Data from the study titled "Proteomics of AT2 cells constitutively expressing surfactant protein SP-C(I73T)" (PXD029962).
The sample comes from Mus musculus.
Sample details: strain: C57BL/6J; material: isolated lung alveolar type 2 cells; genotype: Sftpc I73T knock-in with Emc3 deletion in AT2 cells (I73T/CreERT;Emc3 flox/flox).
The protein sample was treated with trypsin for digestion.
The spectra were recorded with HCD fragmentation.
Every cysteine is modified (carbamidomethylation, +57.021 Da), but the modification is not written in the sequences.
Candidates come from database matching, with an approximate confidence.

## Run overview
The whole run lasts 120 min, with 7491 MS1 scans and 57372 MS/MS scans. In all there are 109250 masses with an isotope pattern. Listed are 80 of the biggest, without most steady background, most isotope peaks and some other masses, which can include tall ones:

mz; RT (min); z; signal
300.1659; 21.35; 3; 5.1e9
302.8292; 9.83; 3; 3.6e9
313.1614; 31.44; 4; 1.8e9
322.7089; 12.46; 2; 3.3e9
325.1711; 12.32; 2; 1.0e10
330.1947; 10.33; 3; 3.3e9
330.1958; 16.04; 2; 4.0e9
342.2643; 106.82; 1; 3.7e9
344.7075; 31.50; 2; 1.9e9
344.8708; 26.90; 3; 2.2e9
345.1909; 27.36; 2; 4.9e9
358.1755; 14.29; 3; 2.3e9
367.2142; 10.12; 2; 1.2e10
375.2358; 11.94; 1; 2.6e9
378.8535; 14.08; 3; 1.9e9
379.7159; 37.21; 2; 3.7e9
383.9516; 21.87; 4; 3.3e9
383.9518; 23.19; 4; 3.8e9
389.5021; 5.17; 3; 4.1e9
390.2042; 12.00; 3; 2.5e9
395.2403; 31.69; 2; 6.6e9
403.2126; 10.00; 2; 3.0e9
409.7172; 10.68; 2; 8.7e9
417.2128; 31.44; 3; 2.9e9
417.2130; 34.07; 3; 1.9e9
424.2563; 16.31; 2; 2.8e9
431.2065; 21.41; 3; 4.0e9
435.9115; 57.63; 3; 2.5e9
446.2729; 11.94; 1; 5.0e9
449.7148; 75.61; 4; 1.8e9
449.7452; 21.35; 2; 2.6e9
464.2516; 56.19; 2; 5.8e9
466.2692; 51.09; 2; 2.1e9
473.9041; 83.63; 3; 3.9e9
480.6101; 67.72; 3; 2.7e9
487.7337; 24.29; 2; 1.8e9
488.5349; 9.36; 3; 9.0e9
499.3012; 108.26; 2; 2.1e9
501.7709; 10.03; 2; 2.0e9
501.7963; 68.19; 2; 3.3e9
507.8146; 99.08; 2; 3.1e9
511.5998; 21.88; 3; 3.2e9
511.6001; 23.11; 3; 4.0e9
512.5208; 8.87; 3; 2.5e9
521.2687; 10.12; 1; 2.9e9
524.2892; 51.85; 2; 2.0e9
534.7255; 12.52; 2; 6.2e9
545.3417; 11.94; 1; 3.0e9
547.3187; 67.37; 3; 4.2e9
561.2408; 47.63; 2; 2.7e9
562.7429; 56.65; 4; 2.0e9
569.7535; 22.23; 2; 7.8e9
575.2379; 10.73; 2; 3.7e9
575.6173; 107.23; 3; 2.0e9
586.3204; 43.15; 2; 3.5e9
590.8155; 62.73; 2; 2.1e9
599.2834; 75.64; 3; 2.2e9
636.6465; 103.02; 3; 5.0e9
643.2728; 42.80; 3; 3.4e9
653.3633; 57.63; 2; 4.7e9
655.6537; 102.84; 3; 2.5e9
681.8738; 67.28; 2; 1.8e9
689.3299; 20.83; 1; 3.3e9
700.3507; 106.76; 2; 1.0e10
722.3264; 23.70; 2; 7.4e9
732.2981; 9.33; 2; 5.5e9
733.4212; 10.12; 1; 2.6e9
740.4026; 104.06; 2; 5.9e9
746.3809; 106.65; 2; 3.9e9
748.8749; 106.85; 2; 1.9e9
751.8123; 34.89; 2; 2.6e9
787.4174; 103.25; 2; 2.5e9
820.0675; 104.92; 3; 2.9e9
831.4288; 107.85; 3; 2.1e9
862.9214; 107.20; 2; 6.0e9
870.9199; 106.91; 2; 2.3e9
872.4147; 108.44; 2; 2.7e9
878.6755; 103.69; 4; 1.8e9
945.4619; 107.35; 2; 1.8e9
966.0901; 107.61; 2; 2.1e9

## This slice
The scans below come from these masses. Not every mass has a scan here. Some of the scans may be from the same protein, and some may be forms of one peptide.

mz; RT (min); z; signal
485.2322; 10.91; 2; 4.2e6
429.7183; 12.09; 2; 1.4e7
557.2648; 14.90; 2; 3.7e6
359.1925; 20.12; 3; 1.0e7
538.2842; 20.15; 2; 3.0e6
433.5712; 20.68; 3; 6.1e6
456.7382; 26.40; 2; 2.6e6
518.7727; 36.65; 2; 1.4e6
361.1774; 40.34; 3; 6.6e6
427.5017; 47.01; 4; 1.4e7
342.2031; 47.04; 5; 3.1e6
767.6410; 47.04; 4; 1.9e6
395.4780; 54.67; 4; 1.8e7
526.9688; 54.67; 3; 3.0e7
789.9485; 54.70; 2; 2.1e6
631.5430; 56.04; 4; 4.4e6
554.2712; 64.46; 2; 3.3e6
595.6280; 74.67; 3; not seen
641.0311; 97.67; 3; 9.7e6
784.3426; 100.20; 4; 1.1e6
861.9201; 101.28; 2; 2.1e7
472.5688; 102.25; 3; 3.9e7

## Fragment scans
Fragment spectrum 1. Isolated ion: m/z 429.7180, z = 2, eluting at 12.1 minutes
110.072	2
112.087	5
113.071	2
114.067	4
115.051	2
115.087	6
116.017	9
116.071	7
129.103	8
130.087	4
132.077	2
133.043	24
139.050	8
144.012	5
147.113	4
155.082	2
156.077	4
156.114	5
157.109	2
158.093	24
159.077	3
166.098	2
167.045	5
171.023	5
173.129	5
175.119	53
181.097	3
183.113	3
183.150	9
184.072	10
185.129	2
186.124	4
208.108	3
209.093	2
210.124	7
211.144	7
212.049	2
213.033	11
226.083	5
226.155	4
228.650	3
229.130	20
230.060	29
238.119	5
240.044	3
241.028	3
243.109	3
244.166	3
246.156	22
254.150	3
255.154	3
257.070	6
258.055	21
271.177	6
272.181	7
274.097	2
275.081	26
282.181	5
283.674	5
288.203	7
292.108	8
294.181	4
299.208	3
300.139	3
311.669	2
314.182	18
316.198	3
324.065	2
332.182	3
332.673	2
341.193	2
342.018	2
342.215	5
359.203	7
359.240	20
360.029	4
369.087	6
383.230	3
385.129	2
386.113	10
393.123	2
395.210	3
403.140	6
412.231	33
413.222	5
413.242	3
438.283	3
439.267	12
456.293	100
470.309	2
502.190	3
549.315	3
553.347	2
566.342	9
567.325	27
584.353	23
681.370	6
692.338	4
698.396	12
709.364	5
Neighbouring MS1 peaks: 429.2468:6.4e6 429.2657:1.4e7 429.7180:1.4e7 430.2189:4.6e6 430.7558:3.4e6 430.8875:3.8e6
Putative peptide: CNQPLAR
Conf.: 99%
Other possibilities: n/a
From: Zyxin (Zyx, Q62523)
What each peak is: 112.087 [imm. R-NH3], 133.043 [a1+], 157.109 [y1-H2O+], 158.093 [y1-NH3+], 175.119 [y1+], 183.150 [int. PL-CO], 185.129 [int. LA], 211.144 [int. PL], 228.650 [y4++], 229.130 [y2-NH3+], 243.109 [int. NQ], 246.156 [y2+], 257.070 [b2-H2O+], 258.055 [b2-NH3+], 275.081 [b2+], 282.181 [int. PLA], 342.215 [y3-NH3+], 359.240 [y3+], 385.129 [b3-H2O+], 386.113 [b3-NH3+], 403.140 [b3+], 438.283 [y4-H2O+], 439.267 [y4-NH3+], 456.293 [y4+], 567.325 [y5-NH3+], 584.353 [y5+], 681.370 [y6-NH3+], 698.396 [y6+]

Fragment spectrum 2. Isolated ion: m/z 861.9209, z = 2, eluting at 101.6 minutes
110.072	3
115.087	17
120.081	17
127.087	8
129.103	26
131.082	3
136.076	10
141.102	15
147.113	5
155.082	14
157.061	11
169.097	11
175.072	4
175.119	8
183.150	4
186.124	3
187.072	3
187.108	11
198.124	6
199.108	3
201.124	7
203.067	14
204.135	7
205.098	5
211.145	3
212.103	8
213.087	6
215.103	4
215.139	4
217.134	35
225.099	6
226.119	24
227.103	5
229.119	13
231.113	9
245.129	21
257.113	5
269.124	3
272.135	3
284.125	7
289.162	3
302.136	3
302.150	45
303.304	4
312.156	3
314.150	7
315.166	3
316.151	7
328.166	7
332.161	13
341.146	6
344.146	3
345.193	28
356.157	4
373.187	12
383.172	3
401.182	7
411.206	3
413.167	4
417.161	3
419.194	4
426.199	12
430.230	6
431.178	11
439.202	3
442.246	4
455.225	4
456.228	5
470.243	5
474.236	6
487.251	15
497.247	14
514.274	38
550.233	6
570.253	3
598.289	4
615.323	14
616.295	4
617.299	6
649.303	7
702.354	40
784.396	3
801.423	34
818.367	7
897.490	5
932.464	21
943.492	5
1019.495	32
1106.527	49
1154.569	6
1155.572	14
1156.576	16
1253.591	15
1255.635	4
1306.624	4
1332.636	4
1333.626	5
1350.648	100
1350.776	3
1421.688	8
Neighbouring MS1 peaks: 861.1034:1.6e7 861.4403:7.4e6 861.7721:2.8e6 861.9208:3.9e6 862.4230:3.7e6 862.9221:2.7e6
Putative peptide: none found

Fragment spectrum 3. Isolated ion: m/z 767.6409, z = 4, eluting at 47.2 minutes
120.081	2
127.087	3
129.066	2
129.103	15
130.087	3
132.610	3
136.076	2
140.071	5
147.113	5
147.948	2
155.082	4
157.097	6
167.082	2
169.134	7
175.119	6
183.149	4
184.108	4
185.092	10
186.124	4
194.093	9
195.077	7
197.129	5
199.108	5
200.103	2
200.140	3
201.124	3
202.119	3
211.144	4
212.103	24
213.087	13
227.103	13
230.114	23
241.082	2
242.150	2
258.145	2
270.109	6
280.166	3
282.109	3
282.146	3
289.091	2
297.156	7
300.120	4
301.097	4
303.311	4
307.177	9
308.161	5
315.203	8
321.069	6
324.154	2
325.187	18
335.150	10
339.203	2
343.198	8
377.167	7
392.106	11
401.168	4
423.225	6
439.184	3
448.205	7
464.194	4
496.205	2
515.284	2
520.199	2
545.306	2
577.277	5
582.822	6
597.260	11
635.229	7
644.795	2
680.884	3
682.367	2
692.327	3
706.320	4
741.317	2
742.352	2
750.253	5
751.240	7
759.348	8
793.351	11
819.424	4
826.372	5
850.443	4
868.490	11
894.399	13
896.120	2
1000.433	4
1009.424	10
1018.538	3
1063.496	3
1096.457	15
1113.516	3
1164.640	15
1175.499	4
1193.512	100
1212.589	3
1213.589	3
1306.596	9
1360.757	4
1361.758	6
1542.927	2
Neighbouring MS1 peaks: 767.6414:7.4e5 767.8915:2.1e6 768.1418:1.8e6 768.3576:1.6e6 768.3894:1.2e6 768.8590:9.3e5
Putative peptide: AGKEQGGNEELVGPDPEPVPAQPQKAEPAK
Conf.: 90%
Other possibilities: n/a
From: Zinc finger protein 512 (Znf512, Q69Z99)
What each peak is: 129.066 [b2+], 129.103 [y1-H2O+], 130.087 [y1-NH3+], 147.113 [y1+], 185.092 [b4-NH3++], 200.140 [y2-H2O+], 201.124 [y2-NH3+], 258.145 [y5++], 315.203 [y3+], 515.284 [y5+], 582.822 [y11++], 680.884 [y13++], 742.352 [b8+], 868.490 [y8+], 1000.433 [b10+], 1113.516 [b11+], 1164.640 [y11+], 1212.589 [b12+], 1213.589 [b12+ 13C], 1360.757 [y13+], 1361.758 [y13+ 13C]
Likely interfering peptide: QTLPSDTSELECR [z=2] - 175.119 [y1+], 230.114 [b2+], 335.150 [y2+], 343.198 [b3+], 464.194 [y3+], 577.277 [y4+], 706.320 [y5+], 793.351 [y6+], 894.399 [y7+], 1009.424 [y8+], 1096.457 [y9+], 1193.512 [y10+], 1306.596 [y11+]

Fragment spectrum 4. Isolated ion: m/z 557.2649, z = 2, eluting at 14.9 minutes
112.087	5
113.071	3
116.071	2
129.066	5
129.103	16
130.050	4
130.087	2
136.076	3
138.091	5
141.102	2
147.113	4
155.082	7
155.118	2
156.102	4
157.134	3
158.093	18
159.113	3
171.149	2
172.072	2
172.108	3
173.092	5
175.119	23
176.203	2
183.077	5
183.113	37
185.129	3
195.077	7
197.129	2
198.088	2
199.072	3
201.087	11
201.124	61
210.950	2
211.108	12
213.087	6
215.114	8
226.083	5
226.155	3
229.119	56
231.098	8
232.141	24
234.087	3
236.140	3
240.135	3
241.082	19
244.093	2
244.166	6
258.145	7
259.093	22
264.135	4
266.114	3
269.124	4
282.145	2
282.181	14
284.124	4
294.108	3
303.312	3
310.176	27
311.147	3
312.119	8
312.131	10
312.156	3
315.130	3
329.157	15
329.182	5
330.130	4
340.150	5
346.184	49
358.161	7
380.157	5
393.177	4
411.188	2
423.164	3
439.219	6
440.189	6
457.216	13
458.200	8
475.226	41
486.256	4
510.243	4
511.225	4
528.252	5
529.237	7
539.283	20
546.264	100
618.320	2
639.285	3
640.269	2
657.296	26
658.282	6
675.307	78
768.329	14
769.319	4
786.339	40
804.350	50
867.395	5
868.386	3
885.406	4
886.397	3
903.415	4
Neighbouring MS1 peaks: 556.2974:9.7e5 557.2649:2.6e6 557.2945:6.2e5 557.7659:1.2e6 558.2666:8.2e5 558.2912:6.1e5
Putative peptide: EVVE[-18.0106]EAENGR
Conf.: 75%
Other possibilities: EVVEE[-18.0106]AENGR, 5%
Positional isomers that this scan does not fully resolve.
From: Prothymosin alpha (Ptma, P26350), if the peptide is right
What each peak is (best match): 112.087 [imm. R-NH3], 158.093 [y1-NH3+], 172.072 [int. NG], 173.092 [int. EA-CO], 175.119 [y1+], 183.077 [int. EA-H2O], 201.087 [int. EA], 201.124 [a2+], 211.108 [b2-H2O+], 213.087 [int. E[-18.0106]E-CO], 215.114 [y2-NH3+], 226.083 [int. EN-H2O], 229.119 [b2+], 232.141 [y2+], 241.082 [int. E[-18.0106]E], 244.093 [int. EN], 294.108 [int. E[-18.0106]EA-H2O], 310.176 [b3-H2O+], 312.119 [int. E[-18.0106]EA], 315.130 [int. AEN], 329.157 [y3-NH3+], 330.130 [int. EAE], 340.150 [int. VE[-18.0106]E], 346.184 [y3+], 411.188 [int. VE[-18.0106]EA], 439.219 [b4+], 457.216 [y4-H2O+], 458.200 [y4-NH3+], 475.226 [y4+], 528.252 [y5-H2O+], 529.237 [y5-NH3+], 546.264 [y5+], 657.296 [y6-H2O+], 658.282 [y6-NH3+], 675.307 [y6+], 769.319 [y7-NH3+], 786.339 [y7+], 867.395 [y8-H2O+], 868.386 [y8-NH3+], 885.406 [y8+]

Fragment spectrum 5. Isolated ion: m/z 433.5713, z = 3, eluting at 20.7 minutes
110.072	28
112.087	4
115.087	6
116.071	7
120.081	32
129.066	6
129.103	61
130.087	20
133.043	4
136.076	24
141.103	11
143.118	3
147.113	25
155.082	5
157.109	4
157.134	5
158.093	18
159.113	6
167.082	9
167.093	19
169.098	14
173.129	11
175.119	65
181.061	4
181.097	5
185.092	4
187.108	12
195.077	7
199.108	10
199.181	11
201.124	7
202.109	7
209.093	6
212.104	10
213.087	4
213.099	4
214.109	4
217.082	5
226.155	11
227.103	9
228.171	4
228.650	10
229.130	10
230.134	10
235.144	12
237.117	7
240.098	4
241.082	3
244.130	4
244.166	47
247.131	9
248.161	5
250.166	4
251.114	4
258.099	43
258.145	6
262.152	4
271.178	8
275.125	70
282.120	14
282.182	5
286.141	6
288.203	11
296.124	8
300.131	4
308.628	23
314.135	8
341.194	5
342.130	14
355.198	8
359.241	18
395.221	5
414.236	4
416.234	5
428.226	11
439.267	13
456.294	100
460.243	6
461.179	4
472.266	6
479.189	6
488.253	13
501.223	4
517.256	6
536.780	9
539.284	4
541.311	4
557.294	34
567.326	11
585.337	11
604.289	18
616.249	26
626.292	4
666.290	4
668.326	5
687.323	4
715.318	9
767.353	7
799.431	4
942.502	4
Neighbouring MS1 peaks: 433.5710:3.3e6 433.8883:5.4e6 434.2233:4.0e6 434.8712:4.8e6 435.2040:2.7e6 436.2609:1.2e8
Putative peptide: LKDGLSQPSEPK
Conf.: 90%
Other possibilities: n/a
From: Nucleolar RNA helicase 2 (Ddx21, Q9JIK5)
What each peak is: 129.103 [y1-H2O+], 130.087 [y1-NH3+], 147.113 [y1+], 187.108 [y3++], 199.108 [b4-NH3++], 226.155 [y2-H2O+], 244.166 [y2+], 355.198 [y3-H2O+], 414.236 [b4+], 460.243 [y4+], 539.284 [y5-H2O+], 557.294 [y5+], 668.326 [y6-NH3+]
Likely interfering peptide: HHPEDVEPALR [z=3] - 175.119 [y1+], 275.125 [b2+], 288.203 [y2+], 359.241 [y3+], 456.294 [y4+], 501.223 [b4+], 585.337 [y5+], 616.249 [b5+], 715.318 [b6+], 799.431 [y7+]

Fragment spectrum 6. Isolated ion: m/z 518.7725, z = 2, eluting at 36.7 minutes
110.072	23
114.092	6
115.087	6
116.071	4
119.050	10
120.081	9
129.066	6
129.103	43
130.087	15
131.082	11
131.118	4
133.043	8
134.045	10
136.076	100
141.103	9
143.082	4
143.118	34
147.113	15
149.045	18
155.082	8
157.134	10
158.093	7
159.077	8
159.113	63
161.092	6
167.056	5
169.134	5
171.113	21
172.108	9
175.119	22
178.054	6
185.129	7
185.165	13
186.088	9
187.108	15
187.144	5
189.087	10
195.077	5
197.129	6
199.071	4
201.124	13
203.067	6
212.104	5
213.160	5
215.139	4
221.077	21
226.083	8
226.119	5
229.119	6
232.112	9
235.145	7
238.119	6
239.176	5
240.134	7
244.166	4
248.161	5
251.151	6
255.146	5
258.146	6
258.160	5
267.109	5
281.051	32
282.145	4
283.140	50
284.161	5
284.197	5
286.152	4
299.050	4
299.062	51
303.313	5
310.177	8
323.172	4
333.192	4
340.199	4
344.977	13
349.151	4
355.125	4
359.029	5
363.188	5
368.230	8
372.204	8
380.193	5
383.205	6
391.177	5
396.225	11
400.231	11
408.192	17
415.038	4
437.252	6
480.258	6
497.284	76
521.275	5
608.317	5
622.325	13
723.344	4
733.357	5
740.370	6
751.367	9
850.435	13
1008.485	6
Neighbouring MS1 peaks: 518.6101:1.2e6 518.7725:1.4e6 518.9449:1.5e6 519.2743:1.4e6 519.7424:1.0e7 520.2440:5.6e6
Putative peptide: SVVETLCTK
Conf.: 99%
Other possibilities: n/a
From: Inositol polyphosphate-5-phosphatase A (Inpp5a, Q7TNC9)
What each peak is: 129.103 [y1-H2O+], 130.087 [y1-NH3+], 133.043 [imm. C(cam)], 147.113 [y1+], 159.113 [a2+], 187.108 [b2+], 248.161 [y2+], 408.192 [y3+], 521.275 [y4+], 622.325 [y5+], 733.357 [y6-H2O+], 751.367 [y6+], 850.435 [y7+]

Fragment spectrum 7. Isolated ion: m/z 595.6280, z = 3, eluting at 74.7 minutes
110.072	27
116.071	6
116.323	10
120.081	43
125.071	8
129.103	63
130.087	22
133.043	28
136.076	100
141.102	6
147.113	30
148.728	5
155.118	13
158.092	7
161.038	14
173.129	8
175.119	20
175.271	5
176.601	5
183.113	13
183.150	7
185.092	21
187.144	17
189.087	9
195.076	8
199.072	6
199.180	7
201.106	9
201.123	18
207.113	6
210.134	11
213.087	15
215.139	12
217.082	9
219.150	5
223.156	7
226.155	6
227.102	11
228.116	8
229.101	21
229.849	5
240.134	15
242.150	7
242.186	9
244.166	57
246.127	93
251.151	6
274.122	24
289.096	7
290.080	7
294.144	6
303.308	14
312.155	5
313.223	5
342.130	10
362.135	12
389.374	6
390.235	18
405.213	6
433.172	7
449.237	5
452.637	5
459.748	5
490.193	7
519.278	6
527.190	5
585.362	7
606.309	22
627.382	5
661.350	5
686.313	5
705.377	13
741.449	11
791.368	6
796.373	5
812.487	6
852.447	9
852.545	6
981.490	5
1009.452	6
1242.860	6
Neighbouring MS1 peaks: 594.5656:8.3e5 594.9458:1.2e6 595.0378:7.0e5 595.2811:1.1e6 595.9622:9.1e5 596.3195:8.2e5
Putative peptide: CLLCEKEFVSESGVK
Conf.: 99%
Other possibilities: n/a
From: Zinc finger protein 512 (Znf512, Q69Z99)
What each peak is: 120.081 [imm. F], 129.103 [y1-H2O+], 130.087 [y1-NH3+], 133.043 [a1+], 147.113 [y1+], 246.127 [a2+], 274.122 [b2+], 390.235 [y4+], 405.213 [int. KEF], 519.278 [y5+], 606.309 [y6+], 705.377 [y7+], 852.447 [y8+], 981.490 [y9+]

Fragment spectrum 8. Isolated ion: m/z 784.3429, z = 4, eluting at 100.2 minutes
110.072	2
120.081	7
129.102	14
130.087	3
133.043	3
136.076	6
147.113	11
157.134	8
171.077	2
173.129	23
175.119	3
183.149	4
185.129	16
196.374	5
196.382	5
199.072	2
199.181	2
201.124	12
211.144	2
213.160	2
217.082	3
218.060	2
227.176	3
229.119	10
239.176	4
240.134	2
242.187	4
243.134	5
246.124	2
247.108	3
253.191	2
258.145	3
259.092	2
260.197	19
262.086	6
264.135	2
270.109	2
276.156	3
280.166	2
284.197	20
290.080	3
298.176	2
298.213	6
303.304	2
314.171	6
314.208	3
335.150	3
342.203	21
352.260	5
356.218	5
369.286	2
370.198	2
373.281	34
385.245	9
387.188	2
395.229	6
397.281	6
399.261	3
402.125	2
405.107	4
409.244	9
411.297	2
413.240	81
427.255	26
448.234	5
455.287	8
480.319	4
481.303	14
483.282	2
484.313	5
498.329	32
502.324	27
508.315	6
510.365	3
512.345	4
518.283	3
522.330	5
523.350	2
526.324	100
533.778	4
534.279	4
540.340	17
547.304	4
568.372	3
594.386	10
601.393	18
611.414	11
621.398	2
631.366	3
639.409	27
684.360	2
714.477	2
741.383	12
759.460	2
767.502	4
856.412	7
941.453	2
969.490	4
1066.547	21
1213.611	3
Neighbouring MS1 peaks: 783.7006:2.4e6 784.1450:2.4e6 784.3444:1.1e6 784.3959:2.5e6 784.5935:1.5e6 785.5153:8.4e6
Putative peptide: CEDCGKPLSIEADDNGCFPLDGHVLCR
Conf.: 90%
Other possibilities: n/a
From: Zyxin (Zyx, Q62523)
What each peak is: 110.072 [imm. H], 120.081 [imm. F], 133.043 [a1+], 175.119 [y1+], 262.086 [a2+], 290.080 [b2+], 335.150 [y2+], 405.107 [b3+], 448.234 [y3+], 533.778 [y9++], 534.279 [y9++ 13C], 547.304 [y4+], 684.360 [y5+], 741.383 [y6+], 856.412 [y7+], 969.490 [y8+], 1066.547 [y9+], 1213.611 [y10+]

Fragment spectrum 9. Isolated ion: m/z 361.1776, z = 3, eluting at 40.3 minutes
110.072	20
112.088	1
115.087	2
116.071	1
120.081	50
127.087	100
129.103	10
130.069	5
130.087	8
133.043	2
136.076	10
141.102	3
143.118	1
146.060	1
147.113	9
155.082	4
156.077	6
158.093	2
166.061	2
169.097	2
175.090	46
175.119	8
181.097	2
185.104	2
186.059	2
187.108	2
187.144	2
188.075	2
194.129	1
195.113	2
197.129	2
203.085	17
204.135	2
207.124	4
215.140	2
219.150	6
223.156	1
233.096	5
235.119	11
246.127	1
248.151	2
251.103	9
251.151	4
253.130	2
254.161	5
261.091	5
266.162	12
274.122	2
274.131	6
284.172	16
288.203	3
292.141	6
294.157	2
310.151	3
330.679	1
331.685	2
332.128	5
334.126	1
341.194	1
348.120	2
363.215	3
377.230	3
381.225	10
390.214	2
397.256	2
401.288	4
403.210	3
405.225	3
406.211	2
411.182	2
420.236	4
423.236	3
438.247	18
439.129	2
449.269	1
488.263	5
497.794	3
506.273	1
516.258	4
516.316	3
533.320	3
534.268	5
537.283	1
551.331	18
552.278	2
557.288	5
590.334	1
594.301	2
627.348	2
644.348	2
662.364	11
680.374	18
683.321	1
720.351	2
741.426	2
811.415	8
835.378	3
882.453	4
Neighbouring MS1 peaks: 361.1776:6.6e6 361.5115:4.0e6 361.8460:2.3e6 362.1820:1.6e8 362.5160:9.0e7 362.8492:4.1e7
Putative peptide: FVDYCLHK
Conf.: 99%
Other possibilities: n/a
From: Serine/threonine-protein kinase TAO3 (Taok3, Q8BYC6)
What each peak is: 110.072 [imm. H], 120.081 [imm. F], 129.103 [y1-H2O+], 130.087 [y1-NH3+], 133.043 [imm. C(cam)], 136.076 [imm. Y], 147.113 [y1+], 219.150 [a2+], 266.162 [y2-H2O+], 284.172 [y2+], 397.256 [y3+], 411.182 [int. CLH], 439.129 [int. DYC], 557.288 [y4+], 720.351 [y5+], 835.378 [y6+]

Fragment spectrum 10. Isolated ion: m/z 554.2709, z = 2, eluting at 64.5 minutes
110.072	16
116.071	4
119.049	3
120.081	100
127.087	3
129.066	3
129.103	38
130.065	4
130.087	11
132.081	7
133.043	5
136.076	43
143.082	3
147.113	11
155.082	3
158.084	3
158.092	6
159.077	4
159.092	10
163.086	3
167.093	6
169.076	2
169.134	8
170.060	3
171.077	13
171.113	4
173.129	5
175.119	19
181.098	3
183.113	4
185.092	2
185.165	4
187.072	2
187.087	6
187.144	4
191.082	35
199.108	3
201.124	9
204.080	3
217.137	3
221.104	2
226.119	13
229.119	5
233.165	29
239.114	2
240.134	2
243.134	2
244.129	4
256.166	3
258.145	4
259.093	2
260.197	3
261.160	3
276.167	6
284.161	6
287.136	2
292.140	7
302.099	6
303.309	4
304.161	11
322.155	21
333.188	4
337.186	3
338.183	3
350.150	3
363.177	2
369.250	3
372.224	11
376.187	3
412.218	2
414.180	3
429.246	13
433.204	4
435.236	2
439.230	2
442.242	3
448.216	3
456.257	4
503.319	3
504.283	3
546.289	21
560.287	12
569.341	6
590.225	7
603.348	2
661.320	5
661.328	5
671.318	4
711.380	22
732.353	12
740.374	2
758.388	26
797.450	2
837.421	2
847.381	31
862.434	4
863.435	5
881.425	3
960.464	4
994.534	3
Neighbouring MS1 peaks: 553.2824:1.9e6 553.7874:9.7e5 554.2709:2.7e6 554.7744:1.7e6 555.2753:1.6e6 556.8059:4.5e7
Putative peptide: FLDADLEER
Conf.: 99%
Other possibilities: n/a
From: Protein DOP1B (Dop1b, Q3UHQ6)
What each peak is: 120.081 [imm. F], 158.092 [y1-NH3+], 175.119 [y1+], 233.165 [a2+], 261.160 [b2+], 287.136 [y2-NH3+], 302.099 [int. DAD], 304.161 [y2+], 322.155 [y5-H2O++], 376.187 [b3+], 433.204 [y3+], 546.289 [y4+], 661.320 [y5+], 732.353 [y6+], 847.381 [y7+], 960.464 [y8+]

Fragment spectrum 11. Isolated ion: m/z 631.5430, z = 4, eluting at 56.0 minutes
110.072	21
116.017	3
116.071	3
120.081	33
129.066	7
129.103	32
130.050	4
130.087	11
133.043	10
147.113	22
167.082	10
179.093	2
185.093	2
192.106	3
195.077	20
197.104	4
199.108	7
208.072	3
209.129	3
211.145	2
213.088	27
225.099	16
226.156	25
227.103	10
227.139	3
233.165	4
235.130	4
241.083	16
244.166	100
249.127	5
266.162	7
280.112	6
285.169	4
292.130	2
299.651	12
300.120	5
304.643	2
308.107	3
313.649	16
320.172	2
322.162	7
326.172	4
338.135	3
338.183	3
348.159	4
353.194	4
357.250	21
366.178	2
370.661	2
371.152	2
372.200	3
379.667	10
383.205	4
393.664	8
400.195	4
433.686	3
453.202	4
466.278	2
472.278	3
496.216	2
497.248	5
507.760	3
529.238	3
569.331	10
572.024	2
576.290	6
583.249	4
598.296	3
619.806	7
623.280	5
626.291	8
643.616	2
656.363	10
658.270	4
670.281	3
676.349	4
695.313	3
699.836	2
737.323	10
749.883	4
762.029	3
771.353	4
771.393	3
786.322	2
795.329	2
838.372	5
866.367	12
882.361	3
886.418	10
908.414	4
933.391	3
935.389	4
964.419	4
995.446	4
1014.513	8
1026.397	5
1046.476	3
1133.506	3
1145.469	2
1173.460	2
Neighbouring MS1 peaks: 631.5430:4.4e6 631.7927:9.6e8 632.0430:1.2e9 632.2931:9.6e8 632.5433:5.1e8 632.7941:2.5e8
Putative peptide: EQVHEDQFWLSFEGRPM[+15.9949]EDK
Conf.: 90%
Other possibilities: n/a
From: Ubiquitin-like protein ISG15 (Isg15, Q64339)
What each peak is: 110.072 [imm. H], 120.081 [imm. F], 129.103 [y1-H2O+], 130.087 [y1-NH3+], 147.113 [y1+], 241.083 [b2-NH3+], 433.686 [b7++], 623.280 [b5+], 838.372 [b13++], 866.367 [b7+]

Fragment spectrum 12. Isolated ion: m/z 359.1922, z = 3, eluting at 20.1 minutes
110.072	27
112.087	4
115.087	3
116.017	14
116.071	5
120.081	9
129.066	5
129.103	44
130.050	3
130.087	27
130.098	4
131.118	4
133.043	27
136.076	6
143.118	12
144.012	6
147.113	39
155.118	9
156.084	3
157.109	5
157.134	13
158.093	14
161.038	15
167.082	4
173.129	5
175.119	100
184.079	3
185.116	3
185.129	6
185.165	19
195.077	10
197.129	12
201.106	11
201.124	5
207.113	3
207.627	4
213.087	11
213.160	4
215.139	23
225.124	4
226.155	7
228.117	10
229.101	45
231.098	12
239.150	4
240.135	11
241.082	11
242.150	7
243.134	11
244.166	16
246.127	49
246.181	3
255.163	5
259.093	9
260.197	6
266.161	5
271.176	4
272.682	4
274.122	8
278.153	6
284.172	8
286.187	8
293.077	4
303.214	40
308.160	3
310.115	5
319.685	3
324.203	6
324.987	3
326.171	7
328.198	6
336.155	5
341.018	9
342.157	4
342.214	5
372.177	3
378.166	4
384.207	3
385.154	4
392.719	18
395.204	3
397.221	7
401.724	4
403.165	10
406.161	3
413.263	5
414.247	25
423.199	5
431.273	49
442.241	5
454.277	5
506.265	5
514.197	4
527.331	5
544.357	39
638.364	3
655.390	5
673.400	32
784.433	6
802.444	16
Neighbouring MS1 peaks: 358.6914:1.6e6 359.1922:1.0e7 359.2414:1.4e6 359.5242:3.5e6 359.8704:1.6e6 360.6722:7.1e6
Putative peptide: CLEELQKR
Conf.: 99%
Other possibilities: n/a
From: Proteasome subunit beta type-2 (Psmb2, Q9R1P3)
What each peak is: 112.087 [imm. R-NH3], 133.043 [a1+], 157.109 [y1-H2O+], 158.093 [y1-NH3+], 175.119 [y1+], 207.627 [y3-NH3++], 215.139 [int. LE-CO], 225.124 [int. LE-H2O], 231.098 [int. EE-CO], 241.082 [int. EE-H2O], 242.150 [int. LQ], 243.134 [int. LE], 246.127 [a2+], 259.093 [int. EE], 272.682 [y4++], 274.122 [b2+], 286.187 [y2-NH3+], 303.214 [y2+], 328.198 [y5-H2O++], 372.177 [int. LEE], 385.154 [b3-H2O+], 392.719 [y6-H2O++], 401.724 [y6++], 403.165 [b3+], 413.263 [y3-H2O+], 414.247 [y3-NH3+], 431.273 [y3+], 514.197 [b4-H2O+], 527.331 [y4-NH3+], 544.357 [y4+], 655.390 [y5-H2O+], 673.400 [y5+], 784.433 [y6-H2O+], 802.444 [y6+]

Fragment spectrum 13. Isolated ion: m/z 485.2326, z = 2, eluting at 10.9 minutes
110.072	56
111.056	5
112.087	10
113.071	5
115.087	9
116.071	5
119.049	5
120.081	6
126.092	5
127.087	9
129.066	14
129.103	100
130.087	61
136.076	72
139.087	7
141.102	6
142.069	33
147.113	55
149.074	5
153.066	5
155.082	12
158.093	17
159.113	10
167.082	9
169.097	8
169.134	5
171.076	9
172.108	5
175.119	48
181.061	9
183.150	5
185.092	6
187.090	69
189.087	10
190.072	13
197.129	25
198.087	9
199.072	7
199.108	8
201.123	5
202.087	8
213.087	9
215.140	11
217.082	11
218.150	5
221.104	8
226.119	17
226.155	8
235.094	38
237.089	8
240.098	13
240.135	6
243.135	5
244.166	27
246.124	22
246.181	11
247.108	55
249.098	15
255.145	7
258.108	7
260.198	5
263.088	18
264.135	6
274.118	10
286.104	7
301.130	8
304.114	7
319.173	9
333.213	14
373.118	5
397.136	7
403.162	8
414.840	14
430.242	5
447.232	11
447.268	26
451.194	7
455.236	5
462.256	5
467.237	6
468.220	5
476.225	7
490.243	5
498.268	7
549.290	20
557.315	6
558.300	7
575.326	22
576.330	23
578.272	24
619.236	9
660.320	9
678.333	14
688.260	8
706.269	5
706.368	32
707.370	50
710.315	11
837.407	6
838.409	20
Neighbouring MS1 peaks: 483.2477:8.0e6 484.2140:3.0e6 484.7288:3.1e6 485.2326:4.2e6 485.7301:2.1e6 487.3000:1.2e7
Putative peptide: QYESESVK
Conf.: 99%
Other possibilities: n/a
From: Protein DOP1B (Dop1b, Q3UHQ6)
What each peak is: 129.103 [y1-H2O+], 130.087 [y1-NH3+], 136.076 [imm. Y], 147.113 [y1+], 246.181 [y2+], 264.135 [a2+], 274.118 [b2-H2O+], 286.104 [int. SES-H2O], 304.114 [int. SES], 333.213 [y3+], 403.162 [b3-H2O+], 462.256 [y4+], 476.225 [p-H2O++], 549.290 [y5+], 619.236 [b5-H2O+], 660.320 [y6-H2O+], 678.333 [y6+], 706.269 [b6-H2O+]

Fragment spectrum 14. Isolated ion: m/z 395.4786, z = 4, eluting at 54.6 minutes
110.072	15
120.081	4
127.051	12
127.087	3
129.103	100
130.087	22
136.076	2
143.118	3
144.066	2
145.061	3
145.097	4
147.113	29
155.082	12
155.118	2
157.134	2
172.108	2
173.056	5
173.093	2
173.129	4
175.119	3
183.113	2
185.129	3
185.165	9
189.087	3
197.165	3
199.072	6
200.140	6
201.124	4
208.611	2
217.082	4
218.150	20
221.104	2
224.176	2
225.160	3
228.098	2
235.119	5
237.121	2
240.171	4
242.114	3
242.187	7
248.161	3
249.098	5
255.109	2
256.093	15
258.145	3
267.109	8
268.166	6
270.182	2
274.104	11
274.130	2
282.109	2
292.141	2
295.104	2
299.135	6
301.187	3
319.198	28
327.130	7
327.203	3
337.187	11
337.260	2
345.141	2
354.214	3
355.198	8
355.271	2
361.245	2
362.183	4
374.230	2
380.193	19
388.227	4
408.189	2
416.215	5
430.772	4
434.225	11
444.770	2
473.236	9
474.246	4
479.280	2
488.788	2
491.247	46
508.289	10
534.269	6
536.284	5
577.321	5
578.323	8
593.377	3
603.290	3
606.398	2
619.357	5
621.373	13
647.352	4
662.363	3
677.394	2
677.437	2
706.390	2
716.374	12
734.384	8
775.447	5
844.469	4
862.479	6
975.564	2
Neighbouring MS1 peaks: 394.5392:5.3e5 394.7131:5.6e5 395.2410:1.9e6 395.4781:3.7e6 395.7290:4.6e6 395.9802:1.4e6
Putative peptide: IKIEHPGLSIGDTAK
Conf.: 99%
Other possibilities: n/a
From: High mobility group protein B2 (Hmgb2, P30681)
What each peak is: 110.072 [imm. H], 129.103 [y1-H2O+], 130.087 [y1-NH3+], 147.113 [y1+], 200.140 [y2-H2O+], 201.124 [y2-NH3+], 208.611 [y4-H2O++], 218.150 [y2+], 224.176 [b2-H2O+], 225.160 [b2-NH3+], 237.121 [y5-H2O++], 242.187 [b2+], 256.093 [int. GDT-H2O], 258.145 [int. GLS], 268.166 [int. PGL], 274.104 [int. GDT], 292.141 [int. HPG], 301.187 [y3-H2O+], 319.198 [y3+], 337.260 [b3-H2O+], 345.141 [int. GDTA], 355.198 [int. PGLS], 355.271 [b3+], 362.183 [int. IEH-H2O], 380.193 [int. IEH], 388.227 [b7++], 416.215 [y4-H2O+], 434.225 [y4+], 444.770 [b8++], 473.236 [y5-H2O+], 479.280 [b9-H2O++], 491.247 [y5+], 508.289 [int. KIEH], 593.377 [a5+], 621.373 [b5+], 775.447 [b7+], 975.564 [b9+]

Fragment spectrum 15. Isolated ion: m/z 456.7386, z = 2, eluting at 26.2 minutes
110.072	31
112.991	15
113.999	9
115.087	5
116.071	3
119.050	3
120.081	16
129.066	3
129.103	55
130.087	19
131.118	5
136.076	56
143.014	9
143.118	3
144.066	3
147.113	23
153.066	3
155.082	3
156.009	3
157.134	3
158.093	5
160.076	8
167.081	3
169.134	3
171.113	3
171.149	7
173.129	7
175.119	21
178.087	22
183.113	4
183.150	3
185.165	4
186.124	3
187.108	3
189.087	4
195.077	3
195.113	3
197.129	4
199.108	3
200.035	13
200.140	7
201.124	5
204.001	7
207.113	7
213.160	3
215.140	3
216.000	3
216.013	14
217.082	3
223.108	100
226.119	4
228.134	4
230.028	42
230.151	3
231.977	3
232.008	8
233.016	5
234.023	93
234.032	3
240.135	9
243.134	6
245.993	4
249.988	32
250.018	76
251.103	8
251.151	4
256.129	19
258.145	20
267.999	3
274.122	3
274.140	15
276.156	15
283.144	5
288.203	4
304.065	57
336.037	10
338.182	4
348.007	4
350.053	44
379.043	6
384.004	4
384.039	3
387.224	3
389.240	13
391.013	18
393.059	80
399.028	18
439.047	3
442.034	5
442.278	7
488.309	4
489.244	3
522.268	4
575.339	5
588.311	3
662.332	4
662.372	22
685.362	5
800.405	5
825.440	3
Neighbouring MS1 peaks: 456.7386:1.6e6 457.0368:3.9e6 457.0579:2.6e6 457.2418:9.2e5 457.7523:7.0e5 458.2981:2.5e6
Putative peptide: SYSSVIEK
Conf.: 99%
Other possibilities: n/a
From: Protein DOP1B (Dop1b, Q3UHQ6)
What each peak is: 129.103 [y1-H2O+], 130.087 [y1-NH3+], 136.076 [imm. Y], 147.113 [y1+], 223.108 [a2+], 251.103 [b2+], 256.129 [int. SSV-H2O], 258.145 [y2-H2O+], 274.140 [int. SSV], 276.156 [y2+], 387.224 [int. SSVI], 389.240 [y3+], 488.309 [y4+], 575.339 [y5+], 662.372 [y6+], 825.440 [y7+]

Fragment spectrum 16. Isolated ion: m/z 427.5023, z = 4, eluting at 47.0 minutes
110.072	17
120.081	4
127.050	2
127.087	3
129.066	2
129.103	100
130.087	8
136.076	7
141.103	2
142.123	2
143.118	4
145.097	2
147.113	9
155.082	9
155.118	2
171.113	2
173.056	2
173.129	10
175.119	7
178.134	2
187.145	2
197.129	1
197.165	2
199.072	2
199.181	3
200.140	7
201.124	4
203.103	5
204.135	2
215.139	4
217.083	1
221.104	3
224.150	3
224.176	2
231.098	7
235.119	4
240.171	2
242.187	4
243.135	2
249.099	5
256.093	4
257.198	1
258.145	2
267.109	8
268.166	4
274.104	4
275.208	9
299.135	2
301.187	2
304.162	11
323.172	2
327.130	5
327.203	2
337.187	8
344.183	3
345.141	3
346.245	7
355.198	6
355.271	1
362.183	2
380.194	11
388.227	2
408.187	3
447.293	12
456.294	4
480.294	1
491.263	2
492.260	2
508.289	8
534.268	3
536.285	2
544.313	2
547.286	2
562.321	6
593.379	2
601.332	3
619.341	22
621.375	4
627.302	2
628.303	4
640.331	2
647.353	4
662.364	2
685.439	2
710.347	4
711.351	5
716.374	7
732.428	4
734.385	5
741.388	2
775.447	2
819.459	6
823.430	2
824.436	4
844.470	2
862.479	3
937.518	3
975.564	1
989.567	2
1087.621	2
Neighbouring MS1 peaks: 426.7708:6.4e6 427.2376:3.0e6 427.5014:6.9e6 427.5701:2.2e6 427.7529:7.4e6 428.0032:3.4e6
Compared with scan 14, the neutral mass is about 128.09 Da heavier. Recurring here: that scan's b2+, b3+, b5+, b7+, b7++, b9+ and y1+. Moved by the same mass: scan 14's y2+ to 346.245 (y3+ here), y3+ to 447.293 (y4+ here), y4+ to 562.321 (y5+ here), y5+ to 619.341 (y6+ here).
Putative peptide: IKIEHPGLSIGDTAKK
Conf.: 99%
Other possibilities: n/a
From: High mobility group protein B2 (Hmgb2, P30681)
What each peak is: 110.072 [imm. H], 129.103 [y1-H2O+], 130.087 [y1-NH3+], 147.113 [y1+], 224.150 [y4++], 224.176 [b2-H2O+], 242.187 [b2+], 256.093 [int. GDT-H2O], 257.198 [y2-H2O+], 258.145 [int. GLS], 268.166 [int. PGL], 274.104 [int. GDT], 275.208 [y2+], 301.187 [int. TAK], 345.141 [int. GDTA], 346.245 [y3+], 355.198 [int. PGLS], 355.271 [b3+], 362.183 [int. IEH-H2O], 380.194 [int. IEH], 388.227 [b7++], 447.293 [y4+], 508.289 [int. KIEH], 544.313 [y5-H2O+], 562.321 [y5+], 593.379 [a5+], 601.332 [y6-H2O+], 619.341 [y6+], 621.375 [b5+], 732.428 [y7+], 775.447 [b7+], 819.459 [y8+], 975.564 [b9+], 989.567 [y10+]
Likely interfering peptide: ITELLYKDER [z=3] - 175.119 [y1+], 215.139 [b2+], 304.162 [y2+], 344.183 [b3+], 547.286 [y4+], 710.347 [y5+], 823.430 [y6+]

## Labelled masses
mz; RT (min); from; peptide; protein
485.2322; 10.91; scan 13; QYESESVK; Dop1b
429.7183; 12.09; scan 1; CNQPLAR; Zyx
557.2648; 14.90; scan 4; EVVE[-18.0106]EAENGR (uncertain); Ptma, if the peptide is right
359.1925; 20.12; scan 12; CLEELQKR; Psmb2
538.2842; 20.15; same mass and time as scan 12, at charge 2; CLEELQKR; Psmb2
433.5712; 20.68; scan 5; LKDGLSQPSEPK; Ddx21
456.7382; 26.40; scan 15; SYSSVIEK; Dop1b
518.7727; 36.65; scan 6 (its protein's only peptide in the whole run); SVVETLCTK; Inpp5a (rests on one peptide)
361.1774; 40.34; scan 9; FVDYCLHK; Taok3
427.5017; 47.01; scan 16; IKIEHPGLSIGDTAKK; Hmgb2
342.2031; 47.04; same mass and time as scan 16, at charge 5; IKIEHPGLSIGDTAKK; Hmgb2
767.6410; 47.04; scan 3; AGKEQGGNEELVGPDPEPVPAQPQKAEPAK; Znf512
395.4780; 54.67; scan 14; IKIEHPGLSIGDTAK; Hmgb2
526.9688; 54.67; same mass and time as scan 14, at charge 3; IKIEHPGLSIGDTAK; Hmgb2
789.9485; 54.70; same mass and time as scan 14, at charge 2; IKIEHPGLSIGDTAK; Hmgb2
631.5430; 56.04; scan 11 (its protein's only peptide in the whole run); EQVHEDQFWLSFEGRPM[+15.9949]EDK; Isg15 (rests on one peptide)
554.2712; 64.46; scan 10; FLDADLEER; Dop1b
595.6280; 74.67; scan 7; CLLCEKEFVSESGVK; Znf512
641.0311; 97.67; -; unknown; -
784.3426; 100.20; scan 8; CEDCGKPLSIEADDNGCFPLDGHVLCR; Zyx
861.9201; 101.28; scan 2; unknown; -
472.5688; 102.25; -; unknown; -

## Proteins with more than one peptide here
- Scans 1 and 8: 2 peptides of Zyxin (Zyx, Q62523). These scans cover residues 379-385 and 529-555 of its 564 residues.
- Scans 3 and 7: 2 peptides of Zinc finger protein 512 (Znf512, Q69Z99). These scans cover residues 444-458 and 525-554 of its 562 residues.
- Scans 10, 13 and 15: 3 peptides of Protein DOP1B (Dop1b, Q3UHQ6). These scans cover residues 16-23, 348-356 and 1554-1561 of its 2295 residues.
- Scans 14 and 16: 2 peptides of High mobility group protein B2 (Hmgb2, P30681). These scans cover residues 113-128 of its 210 residues.